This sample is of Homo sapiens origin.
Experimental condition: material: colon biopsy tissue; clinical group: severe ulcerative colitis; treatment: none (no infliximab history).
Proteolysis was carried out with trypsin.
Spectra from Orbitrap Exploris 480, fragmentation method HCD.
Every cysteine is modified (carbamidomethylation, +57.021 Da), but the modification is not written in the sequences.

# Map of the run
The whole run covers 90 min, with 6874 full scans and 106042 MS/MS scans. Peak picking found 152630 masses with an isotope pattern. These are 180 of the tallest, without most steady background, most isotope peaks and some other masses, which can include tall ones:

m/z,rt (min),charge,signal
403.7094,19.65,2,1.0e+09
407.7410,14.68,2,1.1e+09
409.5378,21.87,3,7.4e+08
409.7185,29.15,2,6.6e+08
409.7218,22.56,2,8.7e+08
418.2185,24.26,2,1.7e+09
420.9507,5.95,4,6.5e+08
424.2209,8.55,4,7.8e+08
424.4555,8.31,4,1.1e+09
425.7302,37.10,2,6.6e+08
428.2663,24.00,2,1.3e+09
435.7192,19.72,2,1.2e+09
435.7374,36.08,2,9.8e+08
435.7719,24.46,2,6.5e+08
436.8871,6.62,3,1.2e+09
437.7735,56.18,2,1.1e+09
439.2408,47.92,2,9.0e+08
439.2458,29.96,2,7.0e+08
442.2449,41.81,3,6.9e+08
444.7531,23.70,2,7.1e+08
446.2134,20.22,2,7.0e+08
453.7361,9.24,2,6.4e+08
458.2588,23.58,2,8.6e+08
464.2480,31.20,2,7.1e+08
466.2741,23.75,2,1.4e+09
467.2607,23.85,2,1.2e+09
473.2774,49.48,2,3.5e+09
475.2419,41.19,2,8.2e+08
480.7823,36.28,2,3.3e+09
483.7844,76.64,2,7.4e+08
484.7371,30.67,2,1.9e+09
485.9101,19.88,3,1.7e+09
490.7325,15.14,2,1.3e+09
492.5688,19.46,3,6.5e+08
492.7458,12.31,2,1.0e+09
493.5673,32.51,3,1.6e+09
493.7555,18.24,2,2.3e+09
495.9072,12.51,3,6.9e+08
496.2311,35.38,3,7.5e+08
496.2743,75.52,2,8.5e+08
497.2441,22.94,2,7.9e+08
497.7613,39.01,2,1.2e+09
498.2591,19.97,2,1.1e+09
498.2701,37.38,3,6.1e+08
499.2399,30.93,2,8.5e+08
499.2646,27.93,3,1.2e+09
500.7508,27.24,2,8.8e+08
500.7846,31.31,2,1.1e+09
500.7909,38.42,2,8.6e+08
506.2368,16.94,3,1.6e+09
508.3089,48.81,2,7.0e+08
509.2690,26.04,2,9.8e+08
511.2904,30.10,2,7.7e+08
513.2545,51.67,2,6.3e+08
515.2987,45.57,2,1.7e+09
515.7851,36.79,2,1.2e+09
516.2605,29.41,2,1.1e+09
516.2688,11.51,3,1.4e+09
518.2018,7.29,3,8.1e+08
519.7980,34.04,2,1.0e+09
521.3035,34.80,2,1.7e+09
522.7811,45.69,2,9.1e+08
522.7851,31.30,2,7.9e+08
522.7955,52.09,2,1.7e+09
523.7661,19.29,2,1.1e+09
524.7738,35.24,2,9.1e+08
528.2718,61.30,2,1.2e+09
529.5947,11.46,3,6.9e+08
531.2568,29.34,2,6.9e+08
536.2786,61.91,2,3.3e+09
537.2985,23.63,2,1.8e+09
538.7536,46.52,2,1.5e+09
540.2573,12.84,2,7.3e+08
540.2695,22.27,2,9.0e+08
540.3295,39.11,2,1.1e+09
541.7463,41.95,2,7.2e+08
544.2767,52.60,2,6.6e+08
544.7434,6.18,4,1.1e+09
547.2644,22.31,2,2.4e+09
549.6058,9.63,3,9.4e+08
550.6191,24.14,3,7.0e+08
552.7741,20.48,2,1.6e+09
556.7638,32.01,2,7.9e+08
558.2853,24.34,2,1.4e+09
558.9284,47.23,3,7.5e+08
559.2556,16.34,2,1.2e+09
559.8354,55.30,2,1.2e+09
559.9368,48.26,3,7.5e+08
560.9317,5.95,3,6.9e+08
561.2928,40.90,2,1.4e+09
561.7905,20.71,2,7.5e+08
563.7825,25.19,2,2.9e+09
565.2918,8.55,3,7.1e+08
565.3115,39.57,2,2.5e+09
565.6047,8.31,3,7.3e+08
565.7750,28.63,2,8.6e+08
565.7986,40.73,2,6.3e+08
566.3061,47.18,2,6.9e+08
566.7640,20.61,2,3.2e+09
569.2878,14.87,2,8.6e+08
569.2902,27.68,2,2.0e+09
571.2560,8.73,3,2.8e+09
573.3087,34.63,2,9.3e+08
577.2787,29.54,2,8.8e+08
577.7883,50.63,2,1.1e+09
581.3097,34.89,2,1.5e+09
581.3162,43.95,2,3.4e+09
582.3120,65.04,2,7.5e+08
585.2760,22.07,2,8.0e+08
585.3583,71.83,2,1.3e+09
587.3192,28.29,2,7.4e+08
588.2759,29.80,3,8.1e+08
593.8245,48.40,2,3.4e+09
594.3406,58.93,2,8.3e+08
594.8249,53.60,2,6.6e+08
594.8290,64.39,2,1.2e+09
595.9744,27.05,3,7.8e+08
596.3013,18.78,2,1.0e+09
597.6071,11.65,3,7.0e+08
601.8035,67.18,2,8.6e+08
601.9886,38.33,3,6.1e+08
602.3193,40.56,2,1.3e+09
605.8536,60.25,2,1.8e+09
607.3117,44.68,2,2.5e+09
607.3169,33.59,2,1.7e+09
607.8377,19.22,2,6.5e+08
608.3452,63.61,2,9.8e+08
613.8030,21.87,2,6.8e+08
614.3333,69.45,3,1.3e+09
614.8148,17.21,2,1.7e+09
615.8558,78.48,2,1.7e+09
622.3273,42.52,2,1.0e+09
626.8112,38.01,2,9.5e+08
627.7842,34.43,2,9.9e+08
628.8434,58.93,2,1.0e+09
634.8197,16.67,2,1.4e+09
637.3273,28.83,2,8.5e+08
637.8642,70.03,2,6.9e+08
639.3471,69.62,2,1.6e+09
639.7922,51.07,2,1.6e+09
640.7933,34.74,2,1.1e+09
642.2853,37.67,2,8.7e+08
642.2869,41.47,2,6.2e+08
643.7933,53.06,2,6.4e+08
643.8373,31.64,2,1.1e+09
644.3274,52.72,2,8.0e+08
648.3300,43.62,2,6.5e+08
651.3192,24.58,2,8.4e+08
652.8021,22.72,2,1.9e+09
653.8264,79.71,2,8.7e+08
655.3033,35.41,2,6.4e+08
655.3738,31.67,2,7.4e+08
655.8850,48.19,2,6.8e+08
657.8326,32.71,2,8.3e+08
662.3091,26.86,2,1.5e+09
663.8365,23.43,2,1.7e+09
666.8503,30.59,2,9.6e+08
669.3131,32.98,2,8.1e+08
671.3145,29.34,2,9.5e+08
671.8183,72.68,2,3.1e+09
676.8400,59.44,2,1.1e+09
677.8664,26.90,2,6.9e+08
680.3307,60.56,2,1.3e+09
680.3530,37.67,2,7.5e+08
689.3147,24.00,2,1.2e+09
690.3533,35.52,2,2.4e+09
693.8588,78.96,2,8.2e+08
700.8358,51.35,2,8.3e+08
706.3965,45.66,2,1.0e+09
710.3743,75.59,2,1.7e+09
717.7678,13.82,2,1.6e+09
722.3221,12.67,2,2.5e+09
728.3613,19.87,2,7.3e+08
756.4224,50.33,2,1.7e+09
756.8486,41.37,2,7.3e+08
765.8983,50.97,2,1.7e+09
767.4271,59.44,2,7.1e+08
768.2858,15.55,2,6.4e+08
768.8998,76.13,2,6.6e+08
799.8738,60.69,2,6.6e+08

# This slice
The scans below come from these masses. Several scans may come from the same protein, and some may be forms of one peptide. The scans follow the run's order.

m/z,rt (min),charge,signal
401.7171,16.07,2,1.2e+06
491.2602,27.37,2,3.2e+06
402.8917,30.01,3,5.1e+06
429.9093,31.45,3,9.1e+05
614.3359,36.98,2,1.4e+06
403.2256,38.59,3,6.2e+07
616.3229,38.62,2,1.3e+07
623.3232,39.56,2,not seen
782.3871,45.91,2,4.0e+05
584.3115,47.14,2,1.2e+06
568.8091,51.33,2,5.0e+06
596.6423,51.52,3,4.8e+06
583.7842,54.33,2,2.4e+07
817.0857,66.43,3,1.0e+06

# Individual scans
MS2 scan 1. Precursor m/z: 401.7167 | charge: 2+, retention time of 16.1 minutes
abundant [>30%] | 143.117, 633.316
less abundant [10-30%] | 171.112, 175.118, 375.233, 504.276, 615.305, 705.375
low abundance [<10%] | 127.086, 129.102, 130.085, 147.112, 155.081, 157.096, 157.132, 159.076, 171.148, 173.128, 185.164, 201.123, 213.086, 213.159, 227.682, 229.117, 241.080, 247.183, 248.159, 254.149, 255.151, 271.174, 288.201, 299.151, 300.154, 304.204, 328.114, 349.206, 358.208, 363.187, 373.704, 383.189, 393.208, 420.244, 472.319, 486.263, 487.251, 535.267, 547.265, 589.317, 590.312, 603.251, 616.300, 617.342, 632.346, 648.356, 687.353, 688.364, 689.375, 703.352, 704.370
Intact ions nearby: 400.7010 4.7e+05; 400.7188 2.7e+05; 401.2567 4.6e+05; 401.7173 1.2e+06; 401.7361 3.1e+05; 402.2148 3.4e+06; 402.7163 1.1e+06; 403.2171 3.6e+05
Peak labels: 147.112 is y1 | 248.159 is y2 | 349.206 is y3 | 420.244 is y4 | 535.267 is y5 | 648.356 is y6 | 705.375 is y7 | 155.081 is b2 | 383.189 is b4 | 129.102 is y1-H2O | 130.085 is y1-NH3 | 687.353 is y7-H2O | 127.086 is a2 | 393.208 is precursor-NH3++
Suggested sequence: PGIDATTK
Chance of being right: 90%

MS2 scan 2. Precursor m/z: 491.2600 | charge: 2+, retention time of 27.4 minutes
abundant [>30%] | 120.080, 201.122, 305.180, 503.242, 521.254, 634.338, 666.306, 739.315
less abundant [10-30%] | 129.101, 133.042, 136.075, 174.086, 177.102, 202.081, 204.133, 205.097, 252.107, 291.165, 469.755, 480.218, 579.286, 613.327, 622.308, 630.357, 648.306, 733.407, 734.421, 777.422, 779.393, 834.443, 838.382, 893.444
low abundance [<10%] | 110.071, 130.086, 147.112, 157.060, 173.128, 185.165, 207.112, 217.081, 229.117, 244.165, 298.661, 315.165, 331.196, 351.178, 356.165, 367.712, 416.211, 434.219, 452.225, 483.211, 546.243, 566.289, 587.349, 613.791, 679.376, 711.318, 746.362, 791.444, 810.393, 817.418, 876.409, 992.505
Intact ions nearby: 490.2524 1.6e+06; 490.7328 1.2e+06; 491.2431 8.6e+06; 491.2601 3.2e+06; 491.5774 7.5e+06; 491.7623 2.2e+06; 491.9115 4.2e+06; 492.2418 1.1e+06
Peak labels: 147.112 is y1 | 244.165 is y2 | 331.196 is y3 | 630.357 is y6 | 777.422 is y7 | 834.443 is y8 | 205.097 is b2 | 480.218 is b5 | 129.101 is y1-H2O | 130.086 is y1-NH3 | 613.327 is y6-NH3 | 817.418 is y8-NH3 | 177.102 is a2 | 452.225 is a5 | 120.080 is imm F
Suggested sequence: FGFGAK[+43.0058]SPK
Chance of being right: 90%

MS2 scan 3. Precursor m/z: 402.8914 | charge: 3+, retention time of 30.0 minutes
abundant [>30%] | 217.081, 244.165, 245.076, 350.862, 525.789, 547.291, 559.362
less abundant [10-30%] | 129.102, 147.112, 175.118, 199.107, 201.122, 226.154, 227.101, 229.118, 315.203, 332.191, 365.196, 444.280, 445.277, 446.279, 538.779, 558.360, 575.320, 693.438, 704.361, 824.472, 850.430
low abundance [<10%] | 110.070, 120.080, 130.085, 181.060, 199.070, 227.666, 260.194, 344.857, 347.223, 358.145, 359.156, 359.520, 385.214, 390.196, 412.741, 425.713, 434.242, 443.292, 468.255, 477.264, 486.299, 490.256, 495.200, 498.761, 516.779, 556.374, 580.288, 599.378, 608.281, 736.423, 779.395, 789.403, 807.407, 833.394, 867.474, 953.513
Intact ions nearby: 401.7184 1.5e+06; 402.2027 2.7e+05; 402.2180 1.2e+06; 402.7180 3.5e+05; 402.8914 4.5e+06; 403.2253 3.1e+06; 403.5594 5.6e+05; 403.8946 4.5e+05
Peak labels: nothing assigned
Suggested sequence: unknown

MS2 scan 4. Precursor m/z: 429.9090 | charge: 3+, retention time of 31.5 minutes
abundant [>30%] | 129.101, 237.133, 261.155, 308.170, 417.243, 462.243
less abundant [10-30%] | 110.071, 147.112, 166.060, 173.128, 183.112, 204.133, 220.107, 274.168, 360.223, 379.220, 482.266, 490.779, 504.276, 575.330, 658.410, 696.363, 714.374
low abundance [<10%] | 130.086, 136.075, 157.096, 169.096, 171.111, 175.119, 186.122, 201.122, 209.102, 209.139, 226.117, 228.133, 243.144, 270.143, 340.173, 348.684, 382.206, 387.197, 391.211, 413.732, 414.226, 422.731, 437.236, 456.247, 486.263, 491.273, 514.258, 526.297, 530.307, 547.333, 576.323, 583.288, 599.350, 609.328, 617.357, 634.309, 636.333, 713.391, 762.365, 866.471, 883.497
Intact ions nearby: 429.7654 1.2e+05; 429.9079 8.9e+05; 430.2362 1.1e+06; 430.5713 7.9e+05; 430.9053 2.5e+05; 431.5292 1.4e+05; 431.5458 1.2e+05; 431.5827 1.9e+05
Peak labels: nothing assigned
Suggested sequence: no peptide assigned

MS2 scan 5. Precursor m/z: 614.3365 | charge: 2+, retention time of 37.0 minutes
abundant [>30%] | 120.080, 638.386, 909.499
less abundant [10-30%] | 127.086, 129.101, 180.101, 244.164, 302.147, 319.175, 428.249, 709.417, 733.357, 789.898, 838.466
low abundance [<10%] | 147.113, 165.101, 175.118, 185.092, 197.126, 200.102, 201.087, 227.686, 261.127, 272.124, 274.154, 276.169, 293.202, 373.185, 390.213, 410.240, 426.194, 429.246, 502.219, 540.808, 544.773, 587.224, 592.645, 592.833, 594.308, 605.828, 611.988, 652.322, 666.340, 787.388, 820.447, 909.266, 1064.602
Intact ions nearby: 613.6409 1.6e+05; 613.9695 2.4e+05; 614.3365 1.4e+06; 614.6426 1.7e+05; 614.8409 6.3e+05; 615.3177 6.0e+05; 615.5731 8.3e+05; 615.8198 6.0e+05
Peak labels: 147.113 is y1 | 244.164 is y2 | 428.249 is y4 | 638.386 is y6 | 709.417 is y7 | 838.466 is y8 | 909.499 is y9 | 540.808 is y10++ | 319.175 is b2 | 390.213 is b3 | 129.101 is y1-H2O | 410.240 is y4-H2O | 820.447 is y8-H2O | 302.147 is b2-NH3 | 373.185 is b3-NH3 | 605.828 is precursor-NH3++ | 185.092 is internal PS | 201.087 is internal AE | 272.124 is internal AEA | 120.080 is imm F
Suggested sequence: FK[+43.0058]AEAPLPSPK
Chance of being right: 90%

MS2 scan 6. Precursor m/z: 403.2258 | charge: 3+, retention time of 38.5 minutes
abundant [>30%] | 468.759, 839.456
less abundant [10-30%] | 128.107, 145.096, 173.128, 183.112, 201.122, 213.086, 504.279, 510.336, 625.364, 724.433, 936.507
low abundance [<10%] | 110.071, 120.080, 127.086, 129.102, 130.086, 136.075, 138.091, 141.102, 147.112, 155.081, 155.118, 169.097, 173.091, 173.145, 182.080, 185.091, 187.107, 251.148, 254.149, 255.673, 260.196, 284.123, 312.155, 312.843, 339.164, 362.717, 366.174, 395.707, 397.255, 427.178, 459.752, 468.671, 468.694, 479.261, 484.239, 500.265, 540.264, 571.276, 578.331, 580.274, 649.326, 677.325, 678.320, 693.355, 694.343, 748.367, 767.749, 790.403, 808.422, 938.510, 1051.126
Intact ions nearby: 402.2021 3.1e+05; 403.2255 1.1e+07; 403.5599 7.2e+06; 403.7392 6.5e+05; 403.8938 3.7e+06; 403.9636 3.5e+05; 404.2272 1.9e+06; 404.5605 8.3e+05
Peak labels: 147.112 is y1 | 260.196 is y2 | 397.255 is y3 | 510.336 is y4 | 255.673 is y4++ | 625.364 is y5 | 724.433 is y6 | 362.717 is y6++ | 839.456 is y7 | 936.507 is y8 | 468.759 is y8++ | 312.843 is y8+++ | 504.279 is y9++ | 201.122 is b2 | 484.239 is b5 | 129.102 is y1-H2O | 130.086 is y1-NH3 | 459.752 is y8-H2O++ | 183.112 is b2-H2O | 254.149 is b3-H2O | 173.128 is a2 | 141.102 is internal AP-CO | 145.096 is internal TA-CO | 155.081 is internal TA-H2O | 169.097 is internal AP | 173.091 is internal TA | 185.091 is internal PD-CO | 213.086 is internal PD | 251.148 is internal LH | 284.123 is internal APD | 312.155 is internal PDV | 366.174 is internal DLH | 427.178 is internal PDVD | 479.261 is internal DLHL | 540.264 is internal PDVDL | 677.325 is internal PDVDLH | 110.071 is imm H
Suggested sequence: VTAPDVDLHLK
Chance of being right: 99%

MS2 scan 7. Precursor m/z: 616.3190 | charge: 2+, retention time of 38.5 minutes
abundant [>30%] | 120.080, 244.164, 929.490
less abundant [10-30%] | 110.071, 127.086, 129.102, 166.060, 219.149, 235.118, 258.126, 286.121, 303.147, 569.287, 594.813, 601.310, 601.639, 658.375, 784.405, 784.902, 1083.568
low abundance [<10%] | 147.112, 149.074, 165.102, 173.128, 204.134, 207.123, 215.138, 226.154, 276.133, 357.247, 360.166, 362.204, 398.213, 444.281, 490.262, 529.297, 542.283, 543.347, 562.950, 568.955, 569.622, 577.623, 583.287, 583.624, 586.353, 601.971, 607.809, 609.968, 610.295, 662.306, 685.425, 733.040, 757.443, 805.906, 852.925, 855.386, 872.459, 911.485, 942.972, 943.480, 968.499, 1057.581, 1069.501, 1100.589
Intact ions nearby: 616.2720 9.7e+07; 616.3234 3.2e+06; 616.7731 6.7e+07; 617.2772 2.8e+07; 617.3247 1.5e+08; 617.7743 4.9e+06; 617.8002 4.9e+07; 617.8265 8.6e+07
Peak labels: 147.112 is y1 | 244.164 is y2 | 357.247 is y3 | 444.281 is y4 | 543.347 is y5 | 658.375 is y6 | 757.443 is y7 | 872.459 is y8 | 929.490 is y9 | 1100.589 is y10 | 303.147 is b2 | 360.166 is b3 | 129.102 is y1-H2O | 226.154 is y2-H2O | 911.485 is y9-H2O | 1083.568 is y10-NH3 | 542.283 is y10-NH3++ | 286.121 is b2-NH3 | 607.809 is precursor-NH3++
Suggested sequence: MK[+43.0058]GDVDVSLPK
Chance of being right: 85%

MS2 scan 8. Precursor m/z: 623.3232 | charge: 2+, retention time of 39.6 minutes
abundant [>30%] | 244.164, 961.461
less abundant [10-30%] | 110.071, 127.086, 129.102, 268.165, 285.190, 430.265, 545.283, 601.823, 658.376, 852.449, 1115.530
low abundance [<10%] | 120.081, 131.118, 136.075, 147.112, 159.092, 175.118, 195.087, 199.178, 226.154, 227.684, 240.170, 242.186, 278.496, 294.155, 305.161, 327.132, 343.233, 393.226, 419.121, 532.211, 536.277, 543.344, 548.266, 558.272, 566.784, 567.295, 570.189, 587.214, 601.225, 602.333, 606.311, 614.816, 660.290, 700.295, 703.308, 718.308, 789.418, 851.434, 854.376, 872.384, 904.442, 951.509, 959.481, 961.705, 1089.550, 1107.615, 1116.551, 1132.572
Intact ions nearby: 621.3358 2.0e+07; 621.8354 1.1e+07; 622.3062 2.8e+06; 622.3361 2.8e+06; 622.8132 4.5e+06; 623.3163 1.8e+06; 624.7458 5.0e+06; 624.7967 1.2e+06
Peak labels: 147.112 is y1 | 244.164 is y2 | 343.233 is y3 | 430.265 is y4 | 543.344 is y5 | 658.376 is y6 | 789.418 is y7 | 904.442 is y8 | 961.461 is y9 | 1132.572 is y10 | 566.784 is y10++ | 285.190 is b2 | 703.308 is b6 | 129.102 is y1-H2O | 226.154 is y2-H2O | 1115.530 is y10-NH3 | 558.272 is y10-NH3++ | 268.165 is b2-NH3 | 614.816 is precursor-NH3++ | 419.121 is internal GDMD
Suggested sequence: IK[+43.0058]GDMDISVPK
Chance of being right: 85%

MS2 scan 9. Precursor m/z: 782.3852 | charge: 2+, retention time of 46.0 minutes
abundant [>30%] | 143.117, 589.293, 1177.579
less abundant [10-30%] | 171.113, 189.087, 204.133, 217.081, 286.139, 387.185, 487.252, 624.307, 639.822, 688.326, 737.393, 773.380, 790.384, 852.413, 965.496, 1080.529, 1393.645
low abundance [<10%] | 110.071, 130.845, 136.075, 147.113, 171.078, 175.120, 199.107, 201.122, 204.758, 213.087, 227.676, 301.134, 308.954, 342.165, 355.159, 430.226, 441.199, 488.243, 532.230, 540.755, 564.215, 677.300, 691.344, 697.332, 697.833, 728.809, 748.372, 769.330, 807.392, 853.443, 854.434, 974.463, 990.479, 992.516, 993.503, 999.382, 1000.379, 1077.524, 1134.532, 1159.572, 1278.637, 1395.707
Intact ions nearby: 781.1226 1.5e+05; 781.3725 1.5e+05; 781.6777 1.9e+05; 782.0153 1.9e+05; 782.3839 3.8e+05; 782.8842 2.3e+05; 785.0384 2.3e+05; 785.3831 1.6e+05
Peak labels: 147.113 is y1 | 204.133 is y2 | 430.226 is y4 | 487.252 is y5 | 624.307 is y6 | 737.393 is y7 | 852.413 is y8 | 965.496 is y9 | 1080.529 is y10 | 1177.579 is y11 | 589.293 is y11++ | 1278.637 is y12 | 639.822 is y12++ | 1393.645 is y13 | 697.332 is y13++ | 171.113 is b2 | 286.139 is b3 | 387.185 is b4 | 1077.524 is b10 | 1134.532 is b11 | 1159.572 is y11-H2O | 688.326 is y13-H2O++ | 143.117 is a2 | 773.380 is precursor-H2O++ | 189.087 is internal DT-CO | 199.107 is internal TP | 213.087 is internal PD | 217.081 is internal DT | 441.199 is internal PDID | 110.071 is imm H | 697.833 is y13++ isotope
Suggested sequence: GIDTPDIDIHGPEGK
Chance of being right: 99%

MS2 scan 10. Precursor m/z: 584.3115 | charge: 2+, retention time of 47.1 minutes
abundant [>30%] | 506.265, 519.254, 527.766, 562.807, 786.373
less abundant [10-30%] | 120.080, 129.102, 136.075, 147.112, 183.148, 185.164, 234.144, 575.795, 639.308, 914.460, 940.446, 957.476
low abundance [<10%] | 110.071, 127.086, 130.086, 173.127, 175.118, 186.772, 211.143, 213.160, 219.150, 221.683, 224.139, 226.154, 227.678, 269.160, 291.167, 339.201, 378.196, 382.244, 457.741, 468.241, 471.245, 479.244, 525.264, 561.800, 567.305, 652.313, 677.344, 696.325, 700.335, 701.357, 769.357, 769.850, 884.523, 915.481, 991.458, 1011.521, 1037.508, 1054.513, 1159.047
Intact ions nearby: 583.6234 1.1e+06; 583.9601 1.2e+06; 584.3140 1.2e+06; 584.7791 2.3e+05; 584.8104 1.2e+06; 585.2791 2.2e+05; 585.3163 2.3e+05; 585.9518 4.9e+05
Peak labels: 147.112 is y1 | 234.144 is y2 | 291.167 is y3 | 378.196 is y4 | 525.264 is y5 | 639.308 is y6 | 786.373 is y7 | 957.476 is y8 | 479.244 is y8++ | 527.766 is y9++ | 211.143 is b2 | 382.244 is b3 | 129.102 is y1-H2O | 130.086 is y1-NH3 | 769.357 is y7-NH3 | 940.446 is y8-NH3 | 1037.508 is y9-NH3 | 519.254 is y9-NH3++ | 183.148 is a2 | 575.795 is precursor-NH3++ | 269.160 is internal PK[+43.0058] | 120.080 is imm F
Suggested sequence: LPK[+43.0058]FNFSGSK
Chance of being right: 90%

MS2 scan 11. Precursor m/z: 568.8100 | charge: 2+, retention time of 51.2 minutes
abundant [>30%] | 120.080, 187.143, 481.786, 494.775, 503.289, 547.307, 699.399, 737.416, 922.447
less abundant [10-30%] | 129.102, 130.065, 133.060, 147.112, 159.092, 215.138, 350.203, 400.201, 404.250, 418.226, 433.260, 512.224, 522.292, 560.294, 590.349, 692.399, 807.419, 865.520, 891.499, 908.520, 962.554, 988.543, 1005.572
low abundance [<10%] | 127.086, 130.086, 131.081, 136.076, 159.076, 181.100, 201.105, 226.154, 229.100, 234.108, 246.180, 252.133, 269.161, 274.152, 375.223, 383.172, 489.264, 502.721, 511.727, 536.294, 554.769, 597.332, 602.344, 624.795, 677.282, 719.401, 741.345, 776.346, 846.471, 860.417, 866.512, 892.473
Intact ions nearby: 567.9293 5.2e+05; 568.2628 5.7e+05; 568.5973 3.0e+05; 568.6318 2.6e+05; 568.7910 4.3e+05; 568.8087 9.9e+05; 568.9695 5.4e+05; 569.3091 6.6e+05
Peak labels: 147.112 is y1 | 404.250 is y4 | 590.349 is y6 | 737.416 is y7 | 908.520 is y8 | 1005.572 is y9 | 503.289 is y9++ | 229.100 is b2 | 400.201 is b3 | 129.102 is y1-H2O | 130.086 is y1-NH3 | 719.401 is y7-H2O | 891.499 is y8-NH3 | 988.543 is y9-NH3 | 494.775 is y9-NH3++ | 383.172 is b3-NH3 | 201.105 is a2 | 560.294 is precursor-NH3++ | 269.161 is internal PK[+43.0058] | 120.080 is imm F
Suggested sequence: MPK[+43.0058]FSVSGLK
Chance of being right: 90%

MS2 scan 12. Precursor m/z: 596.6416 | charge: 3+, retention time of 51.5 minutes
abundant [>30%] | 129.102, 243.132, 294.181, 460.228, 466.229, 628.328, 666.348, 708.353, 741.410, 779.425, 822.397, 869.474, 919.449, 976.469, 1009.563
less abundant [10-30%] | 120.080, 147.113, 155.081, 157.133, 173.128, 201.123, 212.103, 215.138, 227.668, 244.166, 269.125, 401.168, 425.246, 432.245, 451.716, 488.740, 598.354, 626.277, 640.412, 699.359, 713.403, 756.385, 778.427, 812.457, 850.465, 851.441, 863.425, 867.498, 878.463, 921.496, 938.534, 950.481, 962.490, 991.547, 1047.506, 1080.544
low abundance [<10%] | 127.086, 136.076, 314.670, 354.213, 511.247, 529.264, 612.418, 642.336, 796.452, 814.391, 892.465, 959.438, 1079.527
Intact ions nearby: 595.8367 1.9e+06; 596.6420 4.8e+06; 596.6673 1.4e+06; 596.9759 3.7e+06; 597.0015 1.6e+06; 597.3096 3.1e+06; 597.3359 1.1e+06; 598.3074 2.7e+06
Peak labels: 147.113 is y1 | 294.181 is y2 | 466.229 is y4 | 708.353 is y6 | 822.397 is y7 | 919.449 is y8 | 460.228 is y8++ | 976.469 is y9 | 488.740 is y9++ | 1047.506 is y10 | 628.328 is b6 | 314.670 is b6++ | 741.410 is b7 | 812.457 is b8 | 869.474 is b9 | 129.102 is y1-H2O | 451.716 is y8-NH3++ | 959.438 is y9-NH3 | 127.086 is internal GP-CO | 155.081 is internal GP | 212.103 is internal PN | 215.138 is internal LE-CO | 243.132 is internal LE | 269.125 is internal GPN | 401.168 is internal GDLD | 511.247 is internal PNLEG | 626.277 is internal PNLEGD | 120.080 is imm F
Suggested sequence: VKGDLDIAGPNLEGDFK
Chance of being right: 99%

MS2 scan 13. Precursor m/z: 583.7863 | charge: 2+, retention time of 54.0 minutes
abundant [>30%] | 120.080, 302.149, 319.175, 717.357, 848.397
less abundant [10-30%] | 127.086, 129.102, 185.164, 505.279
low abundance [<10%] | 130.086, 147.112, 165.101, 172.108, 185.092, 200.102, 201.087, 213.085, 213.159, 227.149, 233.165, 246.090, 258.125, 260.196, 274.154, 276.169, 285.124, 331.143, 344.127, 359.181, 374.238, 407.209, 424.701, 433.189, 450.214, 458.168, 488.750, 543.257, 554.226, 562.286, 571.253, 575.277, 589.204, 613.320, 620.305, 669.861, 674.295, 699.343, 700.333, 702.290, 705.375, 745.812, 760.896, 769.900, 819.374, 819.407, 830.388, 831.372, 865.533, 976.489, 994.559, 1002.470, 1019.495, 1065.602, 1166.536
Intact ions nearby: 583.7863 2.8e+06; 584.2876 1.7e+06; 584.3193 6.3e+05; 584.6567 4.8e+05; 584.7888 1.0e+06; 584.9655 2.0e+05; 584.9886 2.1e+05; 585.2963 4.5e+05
Peak labels: 147.112 is y1 | 260.196 is y2 | 374.238 is y3 | 505.279 is y4 | 620.305 is y5 | 717.357 is y6 | 359.181 is y6++ | 848.397 is y7 | 424.701 is y7++ | 1019.495 is y8 | 319.175 is b2 | 450.214 is b3 | 129.102 is y1-H2O | 130.086 is y1-NH3 | 699.343 is y6-H2O | 700.333 is y6-NH3 | 830.388 is y7-H2O | 831.372 is y7-NH3 | 302.149 is b2-NH3 | 433.189 is b3-NH3 | 575.277 is precursor-NH3++ | 185.092 is internal PD-CO | 213.085 is internal PD | 246.090 is internal MN | 344.127 is internal MPD | 458.168 is internal PDMN | 571.253 is internal PDMNI | 120.080 is imm F
Suggested sequence: FK[+43.0058]MPDMNIK
Chance of being right: 90%

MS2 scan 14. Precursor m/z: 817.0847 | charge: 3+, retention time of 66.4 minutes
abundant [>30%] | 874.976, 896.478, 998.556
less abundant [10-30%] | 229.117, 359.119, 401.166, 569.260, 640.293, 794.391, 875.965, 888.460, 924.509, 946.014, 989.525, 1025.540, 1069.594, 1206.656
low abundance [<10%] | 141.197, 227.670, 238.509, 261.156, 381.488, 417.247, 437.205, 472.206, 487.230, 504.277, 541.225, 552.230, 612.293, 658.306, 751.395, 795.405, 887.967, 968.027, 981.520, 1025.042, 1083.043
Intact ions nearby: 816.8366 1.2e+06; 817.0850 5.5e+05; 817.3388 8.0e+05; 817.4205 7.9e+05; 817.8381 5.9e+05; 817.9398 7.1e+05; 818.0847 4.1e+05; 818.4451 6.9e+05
Peak labels: 261.156 is y3 | 417.247 is y5 | 504.277 is y6 | 998.556 is y11 | 1069.594 is y12 | 1206.656 is y13 | 896.478 is y18++ | 946.014 is y19++ | 989.525 is y20++ | 1025.042 is y21++ | 401.166 is b4 | 472.206 is b5 | 658.306 is b7 | 981.520 is y11-NH3 | 887.967 is y18-NH3++ | 541.225 is b6-H2O | 640.293 is b7-H2O | 794.391 is b16-H2O++ | 229.117 is internal DL | 487.230 is internal PSMK[+43.0058] | 1025.540 is y21++ isotope
Suggested sequence: GDLDASVPSMK[+43.0058]VHAPGLNLSGVGGK
Chance of being right: 35%

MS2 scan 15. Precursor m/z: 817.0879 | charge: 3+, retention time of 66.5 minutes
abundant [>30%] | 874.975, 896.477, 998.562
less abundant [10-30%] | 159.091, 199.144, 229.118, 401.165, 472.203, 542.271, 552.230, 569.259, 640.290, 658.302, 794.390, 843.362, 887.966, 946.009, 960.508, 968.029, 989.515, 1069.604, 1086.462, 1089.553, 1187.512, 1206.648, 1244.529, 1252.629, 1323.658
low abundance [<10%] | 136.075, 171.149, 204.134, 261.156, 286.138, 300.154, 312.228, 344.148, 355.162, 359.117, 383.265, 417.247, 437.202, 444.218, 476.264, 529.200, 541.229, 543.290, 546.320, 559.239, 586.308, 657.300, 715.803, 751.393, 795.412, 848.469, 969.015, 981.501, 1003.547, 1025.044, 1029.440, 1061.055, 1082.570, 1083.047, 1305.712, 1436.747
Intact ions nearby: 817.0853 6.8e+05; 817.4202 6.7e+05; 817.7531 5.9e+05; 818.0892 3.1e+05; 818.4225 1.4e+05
Peak labels: 204.134 is y2 | 261.156 is y3 | 417.247 is y5 | 998.562 is y11 | 1069.604 is y12 | 1206.648 is y13 | 1305.712 is y14 | 896.477 is y18++ | 946.009 is y19++ | 989.515 is y20++ | 1025.044 is y21++ | 1082.570 is y22++ | 286.138 is b3 | 401.165 is b4 | 472.203 is b5 | 559.239 is b6 | 658.302 is b7 | 887.966 is y18-NH3++ | 541.229 is b6-H2O | 640.290 is b7-H2O | 794.390 is b16-H2O++ | 229.118 is internal DL | 300.154 is internal LDA
Suggested sequence: GDLDASVPSMK[+43.0058]VHAPGLNLSGVGGK
Chance of being right: 85%

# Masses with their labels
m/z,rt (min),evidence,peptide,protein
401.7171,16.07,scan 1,PGIDATTK,AHNAK
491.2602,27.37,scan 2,FGFGAK[+43.0058]SPK,AHNAK
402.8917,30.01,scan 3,unassigned,-
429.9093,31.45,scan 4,unassigned,-
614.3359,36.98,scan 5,FK[+43.0058]AEAPLPSPK,AHNAK
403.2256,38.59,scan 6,VTAPDVDLHLK,AHNAK
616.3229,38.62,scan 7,MK[+43.0058]GDVDVSLPK,AHNAK
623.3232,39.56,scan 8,IK[+43.0058]GDMDISVPK,AHNAK
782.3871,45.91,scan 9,GIDTPDIDIHGPEGK,AHNAK
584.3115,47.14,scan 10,LPK[+43.0058]FNFSGSK,AHNAK
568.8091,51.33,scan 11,MPK[+43.0058]FSVSGLK,AHNAK
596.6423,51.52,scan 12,VKGDLDIAGPNLEGDFK,AHNAK
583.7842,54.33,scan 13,FK[+43.0058]MPDMNIK,AHNAK
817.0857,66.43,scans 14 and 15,GDLDASVPSMK[+43.0058]VHAPGLNLSGVGGK,AHNAK

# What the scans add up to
- Scans 1, 2, 5, 6, 7, 8, 9, 10, 11, 12, 13 and 15: 12 peptides of Neuroblast differentiation-associated protein AHNAK (AHNAK, Q09666). These scans cover residues 3354-3363, 3429-3445, 3479-3488, 3531-3539, 4143-4153, 4533-4543, 4561-4575, 4916-4926, 4980-4988, 5102-5112, 5313-5337 and 5348-5355 of its 5890 residues. Scan 14 may belong here too.